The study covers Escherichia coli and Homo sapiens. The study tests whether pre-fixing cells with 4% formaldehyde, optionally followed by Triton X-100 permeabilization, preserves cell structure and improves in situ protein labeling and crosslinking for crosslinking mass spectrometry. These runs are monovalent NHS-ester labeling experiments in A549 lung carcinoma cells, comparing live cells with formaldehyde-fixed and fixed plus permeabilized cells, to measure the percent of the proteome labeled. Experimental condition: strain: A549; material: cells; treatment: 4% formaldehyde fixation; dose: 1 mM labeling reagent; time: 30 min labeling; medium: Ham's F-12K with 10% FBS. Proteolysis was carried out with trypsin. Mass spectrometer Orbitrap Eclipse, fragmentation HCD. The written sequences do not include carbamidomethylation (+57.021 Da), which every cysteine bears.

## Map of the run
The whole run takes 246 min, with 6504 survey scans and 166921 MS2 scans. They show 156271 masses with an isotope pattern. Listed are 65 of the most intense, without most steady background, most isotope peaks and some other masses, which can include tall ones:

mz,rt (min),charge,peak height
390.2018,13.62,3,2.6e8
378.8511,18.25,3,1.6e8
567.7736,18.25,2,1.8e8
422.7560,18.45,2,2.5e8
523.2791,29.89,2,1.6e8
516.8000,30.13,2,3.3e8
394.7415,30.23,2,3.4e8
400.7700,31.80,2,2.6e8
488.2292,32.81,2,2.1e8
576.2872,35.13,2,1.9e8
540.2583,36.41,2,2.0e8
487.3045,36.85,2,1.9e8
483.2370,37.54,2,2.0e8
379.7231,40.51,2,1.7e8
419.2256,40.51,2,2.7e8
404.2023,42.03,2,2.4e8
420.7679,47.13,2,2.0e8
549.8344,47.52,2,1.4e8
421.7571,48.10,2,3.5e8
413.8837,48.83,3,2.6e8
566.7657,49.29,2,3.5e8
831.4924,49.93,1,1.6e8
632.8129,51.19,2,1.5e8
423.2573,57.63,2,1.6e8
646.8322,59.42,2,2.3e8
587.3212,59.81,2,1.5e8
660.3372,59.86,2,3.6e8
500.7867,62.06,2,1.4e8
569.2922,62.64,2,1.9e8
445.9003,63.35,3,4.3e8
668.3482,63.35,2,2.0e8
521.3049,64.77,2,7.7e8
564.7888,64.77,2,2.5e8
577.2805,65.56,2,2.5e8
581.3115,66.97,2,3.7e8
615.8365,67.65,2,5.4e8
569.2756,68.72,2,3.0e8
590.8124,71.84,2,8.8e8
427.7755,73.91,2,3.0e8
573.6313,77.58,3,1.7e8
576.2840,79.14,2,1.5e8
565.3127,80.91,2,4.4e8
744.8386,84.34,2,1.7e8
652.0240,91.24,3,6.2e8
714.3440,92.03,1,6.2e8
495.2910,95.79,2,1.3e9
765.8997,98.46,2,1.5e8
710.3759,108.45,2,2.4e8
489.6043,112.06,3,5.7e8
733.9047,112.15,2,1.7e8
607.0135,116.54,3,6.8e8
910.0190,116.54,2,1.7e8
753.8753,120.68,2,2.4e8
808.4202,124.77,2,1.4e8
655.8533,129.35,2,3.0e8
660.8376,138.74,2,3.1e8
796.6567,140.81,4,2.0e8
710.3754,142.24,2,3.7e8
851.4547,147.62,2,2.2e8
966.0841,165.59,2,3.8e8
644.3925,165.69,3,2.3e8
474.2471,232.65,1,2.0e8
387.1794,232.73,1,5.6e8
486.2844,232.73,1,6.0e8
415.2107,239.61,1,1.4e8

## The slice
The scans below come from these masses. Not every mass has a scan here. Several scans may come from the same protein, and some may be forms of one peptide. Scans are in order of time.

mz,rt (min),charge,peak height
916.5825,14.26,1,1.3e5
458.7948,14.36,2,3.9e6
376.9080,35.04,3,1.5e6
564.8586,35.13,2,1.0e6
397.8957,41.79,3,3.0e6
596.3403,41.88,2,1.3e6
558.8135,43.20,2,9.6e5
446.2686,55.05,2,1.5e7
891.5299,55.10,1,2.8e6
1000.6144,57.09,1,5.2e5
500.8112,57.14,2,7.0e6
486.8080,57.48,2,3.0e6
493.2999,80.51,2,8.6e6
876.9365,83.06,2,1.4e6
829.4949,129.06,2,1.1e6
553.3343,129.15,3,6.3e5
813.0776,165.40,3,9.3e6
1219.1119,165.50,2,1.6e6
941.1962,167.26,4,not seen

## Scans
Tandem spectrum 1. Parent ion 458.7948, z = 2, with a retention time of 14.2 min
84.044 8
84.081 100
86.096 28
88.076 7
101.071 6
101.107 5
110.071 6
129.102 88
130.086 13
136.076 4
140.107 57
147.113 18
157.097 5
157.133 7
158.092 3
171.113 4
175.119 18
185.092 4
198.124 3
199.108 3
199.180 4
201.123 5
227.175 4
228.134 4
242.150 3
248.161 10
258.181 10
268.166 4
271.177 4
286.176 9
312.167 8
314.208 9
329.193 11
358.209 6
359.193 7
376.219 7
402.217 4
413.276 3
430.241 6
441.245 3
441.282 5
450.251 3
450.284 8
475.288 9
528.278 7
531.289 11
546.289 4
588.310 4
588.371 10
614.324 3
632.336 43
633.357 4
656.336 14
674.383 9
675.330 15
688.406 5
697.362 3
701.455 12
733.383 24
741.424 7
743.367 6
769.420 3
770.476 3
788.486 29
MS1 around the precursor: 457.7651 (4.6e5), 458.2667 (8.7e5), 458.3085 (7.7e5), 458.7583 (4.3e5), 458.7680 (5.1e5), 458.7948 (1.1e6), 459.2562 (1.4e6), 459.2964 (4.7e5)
Ions assigned: 147.11 -> y1 +K, 248.16 -> y2 +T, 376.22 -> y3 +Q, 475.29 -> y4 +V, 588.37 -> y5 +L, 701.46 -> y6 +L, 788.49 -> y7 +S, 770.48 -> b7, 129.10 -> y1-H2O, 130.09 -> y1-NH3, 358.21 -> y3-H2O, 359.19 -> y3-NH3, 286.18 -> y5-NH3++, 198.12 -> b2-H2O, 199.11 -> b2-NH3, 101.11 -> a1, 450.28 -> precursor-NH3++, 314.21 -> int. SLL, 413.28 -> int. SLLV, 84.04 -> imm. Q-NH3, 84.08 -> imm. K-NH3, 86.10 -> imm. L/I, 101.07 -> imm. Q
Putative peptide: KSLLVQTK
Confidence: 99%

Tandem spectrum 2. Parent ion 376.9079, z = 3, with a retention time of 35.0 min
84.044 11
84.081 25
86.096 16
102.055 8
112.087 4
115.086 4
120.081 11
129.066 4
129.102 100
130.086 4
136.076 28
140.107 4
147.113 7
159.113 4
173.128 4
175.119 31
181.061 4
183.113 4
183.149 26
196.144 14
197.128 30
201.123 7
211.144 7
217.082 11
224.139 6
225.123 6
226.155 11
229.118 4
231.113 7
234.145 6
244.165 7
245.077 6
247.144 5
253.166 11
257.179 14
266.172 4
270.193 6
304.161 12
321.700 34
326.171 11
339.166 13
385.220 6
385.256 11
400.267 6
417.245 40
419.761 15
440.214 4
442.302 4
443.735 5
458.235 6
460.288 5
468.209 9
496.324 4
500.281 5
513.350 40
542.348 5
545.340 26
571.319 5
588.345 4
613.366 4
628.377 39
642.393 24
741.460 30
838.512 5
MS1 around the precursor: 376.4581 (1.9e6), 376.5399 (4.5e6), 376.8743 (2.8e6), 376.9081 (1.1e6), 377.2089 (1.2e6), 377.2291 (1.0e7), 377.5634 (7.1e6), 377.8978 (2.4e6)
Ions assigned: 175.12 -> y1 +R, 460.29 -> y3 +TK[Propionyl], 588.35 -> y4 +Q, 442.30 -> b4, 571.32 -> y4-NH3, 84.04 -> imm. Q-NH3, 84.08 -> imm. K-NH3, 86.10 -> imm. L/I, 112.09 -> imm. R-NH3
Putative peptide: KSLLVQTK[Propionyl]R
Confidence: 40%

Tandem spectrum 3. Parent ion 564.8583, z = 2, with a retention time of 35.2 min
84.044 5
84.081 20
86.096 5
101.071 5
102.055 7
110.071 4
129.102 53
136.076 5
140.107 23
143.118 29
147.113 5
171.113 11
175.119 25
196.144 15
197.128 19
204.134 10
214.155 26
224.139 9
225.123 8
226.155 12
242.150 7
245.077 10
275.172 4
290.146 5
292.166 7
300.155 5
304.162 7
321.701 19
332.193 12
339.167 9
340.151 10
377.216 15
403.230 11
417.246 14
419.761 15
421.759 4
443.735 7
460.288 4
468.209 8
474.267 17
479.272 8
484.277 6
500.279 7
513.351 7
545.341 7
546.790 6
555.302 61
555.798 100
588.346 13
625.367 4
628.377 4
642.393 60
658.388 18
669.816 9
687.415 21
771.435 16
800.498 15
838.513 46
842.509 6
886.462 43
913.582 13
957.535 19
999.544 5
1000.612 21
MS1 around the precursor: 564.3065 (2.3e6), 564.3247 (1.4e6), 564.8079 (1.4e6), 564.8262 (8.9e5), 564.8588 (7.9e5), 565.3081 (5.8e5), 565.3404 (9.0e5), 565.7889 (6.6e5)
Ions assigned: 175.12 -> y1 +R, 460.29 -> y3 +TK[Propionyl], 588.35 -> y4 +Q, 687.42 -> y5 +V, 800.50 -> y6 +L, 913.58 -> y7 +L, 1000.61 -> y8 +S, 84.04 -> imm. Q-NH3, 84.08 -> imm. K-NH3, 86.10 -> imm. L/I, 101.07 -> imm. Q
Putative peptide: KSLLVQTK[Propionyl]R
Confidence: 40%

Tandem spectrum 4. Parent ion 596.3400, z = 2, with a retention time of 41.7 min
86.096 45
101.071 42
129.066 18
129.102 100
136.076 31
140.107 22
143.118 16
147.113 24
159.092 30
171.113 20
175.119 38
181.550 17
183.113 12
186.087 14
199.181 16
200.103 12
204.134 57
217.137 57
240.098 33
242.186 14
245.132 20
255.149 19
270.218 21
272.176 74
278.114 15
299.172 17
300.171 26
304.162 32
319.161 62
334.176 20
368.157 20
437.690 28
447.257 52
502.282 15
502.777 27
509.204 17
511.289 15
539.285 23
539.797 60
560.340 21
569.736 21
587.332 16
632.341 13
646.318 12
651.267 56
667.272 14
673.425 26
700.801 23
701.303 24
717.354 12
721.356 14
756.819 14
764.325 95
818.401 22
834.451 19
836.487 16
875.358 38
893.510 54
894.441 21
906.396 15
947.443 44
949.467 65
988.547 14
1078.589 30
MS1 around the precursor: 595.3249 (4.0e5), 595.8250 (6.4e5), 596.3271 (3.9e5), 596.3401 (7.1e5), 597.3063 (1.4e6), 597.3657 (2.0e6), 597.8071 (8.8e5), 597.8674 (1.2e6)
Ions assigned: 147.11 -> y1 +K, 204.13 -> y2 +G, 319.16 -> y3 +D, 447.26 -> y4 +K, 560.34 -> y5 +I, 673.43 -> y6 +L, 836.49 -> y7 +Y, 893.51 -> y8 +G, 511.29 -> y9++ +Q, 1078.59 -> y10 +G, 539.80 -> y10++, 171.11 -> b2 +IG, 299.17 -> b3 +Q, 632.34 -> b6 +GYL, 988.55 -> b9 +IKD, 129.10 -> y1-H2O, 502.28 -> y9-H2O++, 502.78 -> y9-NH3++, 143.12 -> a2, 587.33 -> precursor-H2O++, 334.18 -> int. GYL, 86.10 -> imm. L/I, 101.07 -> imm. Q, 136.08 -> imm. Y
Putative peptide: IGQGYLIKDGK
Confidence: 99%

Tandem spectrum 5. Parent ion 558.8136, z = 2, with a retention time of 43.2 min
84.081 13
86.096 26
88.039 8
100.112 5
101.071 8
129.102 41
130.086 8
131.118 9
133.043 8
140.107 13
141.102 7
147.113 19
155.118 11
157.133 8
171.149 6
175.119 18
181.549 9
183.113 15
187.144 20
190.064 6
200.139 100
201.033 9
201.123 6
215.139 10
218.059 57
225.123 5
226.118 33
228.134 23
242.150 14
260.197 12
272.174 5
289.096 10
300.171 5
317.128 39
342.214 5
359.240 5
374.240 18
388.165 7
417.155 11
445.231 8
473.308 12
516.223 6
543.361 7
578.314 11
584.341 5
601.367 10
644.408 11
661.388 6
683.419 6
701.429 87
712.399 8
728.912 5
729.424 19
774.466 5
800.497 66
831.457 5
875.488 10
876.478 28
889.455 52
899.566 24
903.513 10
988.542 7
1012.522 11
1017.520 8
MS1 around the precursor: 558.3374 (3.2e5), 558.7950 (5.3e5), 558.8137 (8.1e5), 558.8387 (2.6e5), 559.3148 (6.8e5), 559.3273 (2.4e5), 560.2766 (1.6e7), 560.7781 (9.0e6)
Ions assigned: 175.12 -> y1 +R, 359.24 -> y2 +K[Propionyl], 543.36 -> y3 +K[Propionyl], 644.41 -> y4 +T, 701.43 -> y5 +G, 800.50 -> y6 +V, 899.57 -> y7 +V, 218.06 -> b2 +GC, 317.13 -> b3 +V, 342.21 -> y2-NH3, 683.42 -> y5-H2O, 190.06 -> a2, 133.04 -> imm. C(cam)
Putative peptide: GCVVGTK[Propionyl]K[Propionyl]R
Confidence: 90%

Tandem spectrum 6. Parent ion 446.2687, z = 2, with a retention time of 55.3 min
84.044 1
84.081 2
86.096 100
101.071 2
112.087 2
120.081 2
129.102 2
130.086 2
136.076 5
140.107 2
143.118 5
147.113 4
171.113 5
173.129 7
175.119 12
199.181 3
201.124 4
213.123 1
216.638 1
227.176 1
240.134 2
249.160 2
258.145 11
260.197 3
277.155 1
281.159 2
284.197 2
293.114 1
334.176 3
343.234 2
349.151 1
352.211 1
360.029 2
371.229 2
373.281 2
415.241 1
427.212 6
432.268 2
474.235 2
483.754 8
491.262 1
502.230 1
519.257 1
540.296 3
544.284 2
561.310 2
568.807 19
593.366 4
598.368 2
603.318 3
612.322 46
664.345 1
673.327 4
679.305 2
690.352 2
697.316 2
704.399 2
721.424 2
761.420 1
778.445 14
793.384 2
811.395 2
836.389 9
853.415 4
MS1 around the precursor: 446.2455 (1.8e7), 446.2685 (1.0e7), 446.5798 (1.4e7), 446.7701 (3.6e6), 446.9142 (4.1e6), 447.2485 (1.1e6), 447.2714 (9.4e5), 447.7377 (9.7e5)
Relative to scan 4, this peptide measures about 300.14 Da lighter. The peaks in common include scan 4's b2 and y1. Shifted by that mass: that scan's y5 to 260.20 (y2 here), y6 to 373.28 (y3 here), y8 to 593.37 (y5 here), y10 to 778.45 (y7 here).
Ions assigned: 147.11 -> y1 +K, 260.20 -> y2 +I, 373.28 -> y3 +L, 593.37 -> y5 +GY, 721.42 -> y6 +Q, 778.45 -> y7 +G, 171.11 -> b2 +IG, 519.26 -> b5 +QGY, 129.10 -> y1-H2O, 130.09 -> y1-NH3, 704.40 -> y6-NH3, 761.42 -> y7-NH3, 281.16 -> b3-H2O, 502.23 -> b5-NH3, 143.12 -> a2, 491.26 -> a5, 199.18 -> int. LI-CO, 227.18 -> int. LI, 249.16 -> int. YL-CO, 277.16 -> int. YL, 334.18 -> int. GYL, 349.15 -> int. QGY, 84.04 -> imm. Q-NH3, 84.08 -> imm. K-NH3, 86.10 -> imm. L/I, 101.07 -> imm. Q, 136.08 -> imm. Y
Putative peptide: IGQGYLIK
Confidence: 99%

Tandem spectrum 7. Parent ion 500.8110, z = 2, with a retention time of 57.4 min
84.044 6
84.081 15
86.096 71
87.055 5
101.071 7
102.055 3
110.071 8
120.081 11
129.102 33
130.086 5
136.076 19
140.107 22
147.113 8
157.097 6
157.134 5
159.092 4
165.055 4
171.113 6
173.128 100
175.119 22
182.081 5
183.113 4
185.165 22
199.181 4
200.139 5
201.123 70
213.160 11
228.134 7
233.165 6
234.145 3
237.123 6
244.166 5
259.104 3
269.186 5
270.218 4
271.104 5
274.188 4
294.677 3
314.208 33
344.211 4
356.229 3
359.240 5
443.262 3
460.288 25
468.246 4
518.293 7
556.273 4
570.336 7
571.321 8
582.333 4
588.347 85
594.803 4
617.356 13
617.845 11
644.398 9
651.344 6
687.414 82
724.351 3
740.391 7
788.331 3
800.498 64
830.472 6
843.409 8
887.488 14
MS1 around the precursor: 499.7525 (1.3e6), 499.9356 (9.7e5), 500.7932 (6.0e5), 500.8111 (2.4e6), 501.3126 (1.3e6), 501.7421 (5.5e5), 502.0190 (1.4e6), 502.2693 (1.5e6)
Ions assigned: 175.12 -> y1 +R, 359.24 -> y2 +K[Propionyl], 460.29 -> y3 +T, 588.35 -> y4 +Q, 294.68 -> y4++, 687.41 -> y5 +V, 344.21 -> y5++, 800.50 -> y6 +L, 201.12 -> b2 +SL, 314.21 -> b3 +L, 443.26 -> y3-NH3, 570.34 -> y4-H2O, 571.32 -> y4-NH3, 183.11 -> b2-H2O, 173.13 -> a2, 185.17 -> int. LV-CO, 200.14 -> int. VQ-CO, 213.16 -> int. LV, 228.13 -> int. VQ, 84.04 -> imm. Q-NH3, 86.10 -> imm. L/I, 101.07 -> imm. Q
Putative peptide: SLLVQTK[Propionyl]R
Confidence: 90%

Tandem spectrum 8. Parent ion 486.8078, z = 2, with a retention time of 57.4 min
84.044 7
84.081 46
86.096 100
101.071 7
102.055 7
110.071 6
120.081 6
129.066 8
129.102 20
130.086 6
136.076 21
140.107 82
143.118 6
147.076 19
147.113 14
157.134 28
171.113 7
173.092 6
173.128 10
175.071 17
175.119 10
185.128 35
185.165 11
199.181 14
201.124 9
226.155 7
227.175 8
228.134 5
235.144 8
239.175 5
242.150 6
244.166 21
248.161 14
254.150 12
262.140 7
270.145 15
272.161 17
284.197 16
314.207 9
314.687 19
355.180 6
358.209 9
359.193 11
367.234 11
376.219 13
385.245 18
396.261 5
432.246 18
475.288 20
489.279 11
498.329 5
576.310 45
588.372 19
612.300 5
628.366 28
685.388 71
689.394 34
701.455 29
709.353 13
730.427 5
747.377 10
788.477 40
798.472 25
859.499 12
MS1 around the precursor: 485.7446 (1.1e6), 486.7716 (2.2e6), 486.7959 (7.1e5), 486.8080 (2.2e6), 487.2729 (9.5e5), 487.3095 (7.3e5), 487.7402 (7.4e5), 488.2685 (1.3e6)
Against scan 1, this peptide measures about 56.03 Da heavier. Recurring here: scan 1's y1, y2, y3, y4, y5 and y6.
Ions assigned: 147.11 -> y1 +K, 248.16 -> y2 +T, 376.22 -> y3 +Q, 475.29 -> y4 +V, 588.37 -> y5 +L, 701.46 -> y6 +L, 272.16 -> b2 +K[Propionyl]S, 385.25 -> b3 +L, 498.33 -> b4 +L, 129.10 -> y1-H2O, 130.09 -> y1-NH3, 358.21 -> y3-H2O, 359.19 -> y3-NH3, 254.15 -> b2-H2O, 367.23 -> b3-H2O, 157.13 -> a1, 244.17 -> a2, 314.21 -> int. SLL, 84.04 -> imm. Q-NH3, 84.08 -> imm. K-NH3, 86.10 -> imm. L/I, 101.07 -> imm. Q
Putative peptide: K[Propionyl]SLLVQTK
Confidence: 65%
Lower-ranked matches: [Propionyl]-KSLLVQTK - 20%

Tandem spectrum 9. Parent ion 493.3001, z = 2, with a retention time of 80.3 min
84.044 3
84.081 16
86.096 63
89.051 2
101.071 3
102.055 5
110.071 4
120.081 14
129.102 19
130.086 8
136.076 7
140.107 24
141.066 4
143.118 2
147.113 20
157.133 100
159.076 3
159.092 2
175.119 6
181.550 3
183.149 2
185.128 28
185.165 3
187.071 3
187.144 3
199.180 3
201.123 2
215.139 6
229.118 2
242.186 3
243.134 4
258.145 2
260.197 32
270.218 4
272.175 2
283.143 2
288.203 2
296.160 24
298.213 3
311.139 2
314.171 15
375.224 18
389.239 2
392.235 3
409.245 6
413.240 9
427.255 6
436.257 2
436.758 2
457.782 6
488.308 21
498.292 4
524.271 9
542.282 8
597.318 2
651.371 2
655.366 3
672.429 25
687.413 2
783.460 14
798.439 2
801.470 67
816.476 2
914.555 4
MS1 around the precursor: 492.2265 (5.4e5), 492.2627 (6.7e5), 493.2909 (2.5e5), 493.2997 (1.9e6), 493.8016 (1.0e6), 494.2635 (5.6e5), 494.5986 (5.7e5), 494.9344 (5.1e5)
Ions assigned: 147.11 -> y1 +K, 260.20 -> y2 +L, 375.22 -> y3 +D, 488.31 -> y4 +I, 672.43 -> y5 +K[Propionyl], 801.47 -> y6 +E, 914.56 -> y7 +L, 457.78 -> y7++, 185.13 -> b2 +AL, 314.17 -> b3 +E, 498.29 -> b4 +K[Propionyl], 129.10 -> y1-H2O, 130.09 -> y1-NH3, 242.19 -> y2-H2O, 783.46 -> y6-H2O, 392.24 -> y6-H2O++, 296.16 -> b3-H2O, 157.13 -> a2, 201.12 -> int. ID-CO, 215.14 -> int. LE-CO, 229.12 -> int. ID, 243.13 -> int. LE, 270.22 -> int. K[Propionyl]I-CO, 298.21 -> int. K[Propionyl]I, 409.25 -> int. LEK[Propionyl]-H2O, 413.24 -> int. K[Propionyl]ID, 427.26 -> int. LEK[Propionyl], 542.28 -> int. EK[Propionyl]ID, 84.04 -> imm. E-H2O, 84.08 -> imm. K-NH3, 86.10 -> imm. L/I, 102.06 -> imm. E
Putative peptide: ALEK[Propionyl]IDLK
Confidence: 90%

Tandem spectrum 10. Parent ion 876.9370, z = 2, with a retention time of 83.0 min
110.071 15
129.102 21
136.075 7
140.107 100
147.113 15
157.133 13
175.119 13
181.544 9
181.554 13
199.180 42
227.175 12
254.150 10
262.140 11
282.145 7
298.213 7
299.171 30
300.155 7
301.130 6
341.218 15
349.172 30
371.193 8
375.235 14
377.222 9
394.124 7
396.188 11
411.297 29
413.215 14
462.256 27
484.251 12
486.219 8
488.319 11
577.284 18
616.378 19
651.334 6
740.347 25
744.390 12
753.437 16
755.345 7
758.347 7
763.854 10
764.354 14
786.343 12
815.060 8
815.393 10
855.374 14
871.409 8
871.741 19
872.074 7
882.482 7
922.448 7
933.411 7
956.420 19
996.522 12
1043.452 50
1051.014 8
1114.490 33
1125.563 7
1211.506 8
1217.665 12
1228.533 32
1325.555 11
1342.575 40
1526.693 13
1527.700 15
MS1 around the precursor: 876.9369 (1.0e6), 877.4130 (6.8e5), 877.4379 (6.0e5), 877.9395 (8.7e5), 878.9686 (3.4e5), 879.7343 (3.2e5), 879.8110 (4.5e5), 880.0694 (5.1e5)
Ions assigned: 147.11 -> y1 +K, 262.14 -> y2 +D, 349.17 -> y3 +S, 462.26 -> y4 +L, 577.28 -> y5 +D, 740.35 -> y6 +Y, 855.37 -> y7 +D, 956.42 -> y8 +T, 1043.45 -> y9 +S, 1114.49 -> y10 +A, 1228.53 -> y11 +N, 1342.58 -> y12 +N, 1526.69 -> y13 +K[Propionyl], 763.85 -> y13++, 227.18 -> b2 +LI, 411.30 -> b3 +K[Propionyl], 129.10 -> y1-H2O, 1211.51 -> y11-NH3, 1325.56 -> y12-NH3, 755.35 -> y13-NH3++, 199.18 -> a2, 298.21 -> int. IK[Propionyl], 299.17 -> int. K[Propionyl]N, 394.12 -> int. DYD, 413.22 -> int. K[Propionyl]NN, 484.25 -> int. K[Propionyl]NNA, 136.08 -> imm. Y, 764.35 -> y13++ isotope, 1527.70 -> y13 isotope
Putative peptide: LIK[Propionyl]NNASTDYDLSDK
Confidence: 90%

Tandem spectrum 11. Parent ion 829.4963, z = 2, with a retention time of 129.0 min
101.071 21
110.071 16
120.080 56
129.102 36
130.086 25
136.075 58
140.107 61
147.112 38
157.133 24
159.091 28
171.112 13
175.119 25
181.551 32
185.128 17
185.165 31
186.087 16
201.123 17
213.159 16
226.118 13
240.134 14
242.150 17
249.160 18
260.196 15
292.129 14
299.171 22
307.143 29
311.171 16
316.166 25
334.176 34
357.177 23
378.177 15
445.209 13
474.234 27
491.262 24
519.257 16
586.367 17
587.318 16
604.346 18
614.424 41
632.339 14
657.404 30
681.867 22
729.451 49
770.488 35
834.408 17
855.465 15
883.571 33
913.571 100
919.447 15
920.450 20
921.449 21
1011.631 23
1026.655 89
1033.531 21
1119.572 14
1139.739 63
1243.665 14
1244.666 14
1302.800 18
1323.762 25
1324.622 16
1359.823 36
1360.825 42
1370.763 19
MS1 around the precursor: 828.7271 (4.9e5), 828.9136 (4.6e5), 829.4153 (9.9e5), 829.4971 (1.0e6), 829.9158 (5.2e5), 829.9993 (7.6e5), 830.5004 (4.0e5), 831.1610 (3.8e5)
Compared with scan 4, the neutral mass is about 466.31 Da heavier. Recurring here: that scan's b2, b3, b6 and y1. Shifted by that mass: scan 4's y4 to 913.57 (y7 here), y5 to 1026.66 (y8 here), y6 to 1139.74 (y9 here), y7 to 1302.80 (y10 here), y8 to 1359.82 (y11 here).
Ions assigned: 147.11 -> y1 +K, 260.20 -> y2 +I, 614.42 -> y5 +GK[Propionyl]L, 729.45 -> y6 +D, 913.57 -> y7 +K[Propionyl], 1026.66 -> y8 +I, 1139.74 -> y9 +L, 1302.80 -> y10 +Y, 1359.82 -> y11 +G, 171.11 -> b2 +IG, 299.17 -> b3 +Q, 519.26 -> b5 +GY, 632.34 -> b6 +L, 129.10 -> y1-H2O, 130.09 -> y1-NH3, 491.26 -> a5, 604.35 -> a6, 334.18 -> int. GYL, 357.18 -> int. K[Propionyl]DG, 101.07 -> imm. Q, 136.08 -> imm. Y, 1360.83 -> y11 isotope
Putative peptide: IGQGYLIK[Propionyl]DGK[Propionyl]LIK
Confidence: 90%

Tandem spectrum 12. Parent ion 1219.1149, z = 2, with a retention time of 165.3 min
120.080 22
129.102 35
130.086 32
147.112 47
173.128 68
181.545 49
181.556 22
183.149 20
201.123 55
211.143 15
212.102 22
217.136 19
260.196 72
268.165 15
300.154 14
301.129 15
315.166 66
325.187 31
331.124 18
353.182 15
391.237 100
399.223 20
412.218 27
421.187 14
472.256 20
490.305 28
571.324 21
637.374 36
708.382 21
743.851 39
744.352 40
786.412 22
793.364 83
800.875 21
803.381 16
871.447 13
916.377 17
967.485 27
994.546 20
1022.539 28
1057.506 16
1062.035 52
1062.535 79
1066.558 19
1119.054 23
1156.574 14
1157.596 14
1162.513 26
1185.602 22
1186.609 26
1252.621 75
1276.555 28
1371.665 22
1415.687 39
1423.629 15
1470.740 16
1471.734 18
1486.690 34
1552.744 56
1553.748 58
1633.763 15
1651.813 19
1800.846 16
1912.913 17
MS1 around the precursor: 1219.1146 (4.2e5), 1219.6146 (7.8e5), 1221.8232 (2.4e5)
Ions assigned: 147.11 -> y1 +K, 260.20 -> y2 +L, 391.24 -> y3 +M, 490.31 -> y4 +V, 637.37 -> y5 +F, 967.49 -> y8 +TND, 1066.56 -> y9 +V, 1252.62 -> y11 +GE, 1415.69 -> y12 +Y, 1552.74 -> y13 +H, 1651.81 -> y14 +V, 1912.91 -> y17 +GGF, 1062.04 -> y19++ +PL, 1119.05 -> y20++ +N, 201.12 -> b2 +SI, 315.17 -> b3 +N, 412.22 -> b4 +P, 786.41 -> b8, 1022.54 -> b10 +VH, 1185.60 -> b11 +Y, 1371.67 -> b13 +GE, 1470.74 -> b14 +V, 1800.85 -> b17 +TND, 129.10 -> y1-H2O, 130.09 -> y1-NH3, 173.13 -> a2, 994.55 -> a10, 183.15 -> int. PL-CO, 211.14 -> int. PL, 212.10 -> int. NP, 268.17 -> int. PLG, 301.13 -> int. HY, 325.19 -> int. INP, 331.12 -> int. TND, 472.26 -> int. PLGGF, 571.32 -> int. PLGGFV, 120.08 -> imm. F, 1062.54 -> y19++ isotope, 1186.61 -> b11 isotope, 1471.73 -> b14 isotope, 1553.75 -> y13 isotope
Putative peptide: SINPLGGFVHYGEVTNDFVMLK
Confidence: 99%

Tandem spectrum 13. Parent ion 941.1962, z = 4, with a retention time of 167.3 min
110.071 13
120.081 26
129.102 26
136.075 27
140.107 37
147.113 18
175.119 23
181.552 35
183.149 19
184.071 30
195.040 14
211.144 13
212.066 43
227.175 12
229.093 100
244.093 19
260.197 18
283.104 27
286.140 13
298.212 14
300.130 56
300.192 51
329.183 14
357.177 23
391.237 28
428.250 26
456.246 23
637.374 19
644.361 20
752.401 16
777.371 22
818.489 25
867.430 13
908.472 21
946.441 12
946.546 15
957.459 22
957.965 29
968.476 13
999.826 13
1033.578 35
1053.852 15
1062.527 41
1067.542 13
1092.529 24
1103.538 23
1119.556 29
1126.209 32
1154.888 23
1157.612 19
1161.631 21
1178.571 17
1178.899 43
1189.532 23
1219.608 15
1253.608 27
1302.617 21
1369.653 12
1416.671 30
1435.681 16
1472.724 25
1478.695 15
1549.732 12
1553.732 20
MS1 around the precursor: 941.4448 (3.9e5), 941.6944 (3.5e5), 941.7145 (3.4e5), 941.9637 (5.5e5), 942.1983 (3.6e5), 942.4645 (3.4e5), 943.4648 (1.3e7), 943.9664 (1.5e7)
Compared with scan 12, the neutral mass is about 1324.54 Da heavier. Shared peaks include scan 12's y1, y2, y3 and y5.
Ions assigned: 147.11 -> y1 +K, 260.20 -> y2 +L, 391.24 -> y3 +M, 637.37 -> y5 +FV, 752.40 -> y6 +D, 867.43 -> y7 +N[Deamidated], 968.48 -> y8 +T, 1067.54 -> y9 +V, 1253.61 -> y11 +GE, 1416.67 -> y12 +Y, 1553.73 -> y13 +H, 777.37 -> y13++, 957.46 -> y17++, 1062.53 -> y19++ +PL, 1119.56 -> y20++ +N, 1219.61 -> y22++ +SI, 1053.85 -> y28+++, 1154.89 -> y31+++ +STD, 1178.57 -> y32+++ +A, 229.09 -> b2 +NN, 300.13 -> b3 +A, 129.10 -> y1-H2O, 212.07 -> b2-NH3, 283.10 -> b3-NH3, 183.15 -> int. PL-CO, 211.14 -> int. PL, 286.14 -> int. GEV, 110.07 -> imm. H, 120.08 -> imm. F, 136.08 -> imm. Y, 957.97 -> y17++ isotope, 1178.90 -> y32+++ isotope
Putative peptide: NNASTDYDLSDKSINPLGGFVHYGEVTN[Deamidated]DFVMLK
Confidence: 99%

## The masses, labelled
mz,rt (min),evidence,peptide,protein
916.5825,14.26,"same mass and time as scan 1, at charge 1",KSLLVQTK,RPL3
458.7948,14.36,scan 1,KSLLVQTK,RPL3
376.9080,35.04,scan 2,KSLLVQTK[Propionyl]R (only a guess),"RPL3, if the peptide is right"
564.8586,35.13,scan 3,KSLLVQTK[Propionyl]R (only a guess),"RPL3, if the peptide is right"
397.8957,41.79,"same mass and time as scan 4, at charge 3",IGQGYLIKDGK,RPL3
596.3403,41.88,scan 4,IGQGYLIKDGK,RPL3
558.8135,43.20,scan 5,GCVVGTK[Propionyl]K[Propionyl]R,RPL3
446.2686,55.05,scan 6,IGQGYLIK,RPL3
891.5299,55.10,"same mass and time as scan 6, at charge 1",IGQGYLIK,RPL3
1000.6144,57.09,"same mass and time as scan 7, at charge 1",SLLVQTK[Propionyl]R,RPL3
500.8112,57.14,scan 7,SLLVQTK[Propionyl]R,RPL3
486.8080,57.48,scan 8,K[Propionyl]SLLVQTK (site uncertain),RPL3
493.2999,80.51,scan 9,ALEK[Propionyl]IDLK,RPL3
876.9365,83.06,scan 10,LIK[Propionyl]NNASTDYDLSDK,RPL3
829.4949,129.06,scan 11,IGQGYLIK[Propionyl]DGK[Propionyl]LIK,RPL3
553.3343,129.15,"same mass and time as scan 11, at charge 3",IGQGYLIK[Propionyl]DGK[Propionyl]LIK,RPL3
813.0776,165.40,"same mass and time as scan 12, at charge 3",SINPLGGFVHYGEVTNDFVMLK,RPL3
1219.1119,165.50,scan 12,SINPLGGFVHYGEVTNDFVMLK,RPL3
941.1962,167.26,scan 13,NNASTDYDLSDKSINPLGGFVHYGEVTN[Deamidated]DFVMLK,RPL3

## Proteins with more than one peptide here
- Scans 1, 4, 5, 6, 7, 8, 9, 10, 11, 12 and 13: 10 peptides of Large ribosomal subunit protein uL3 (RPL3, P39023). These scans cover residues 287-343, 349-357 and 359-366 of its 403 residues. Scans 2 and 3 may belong here too.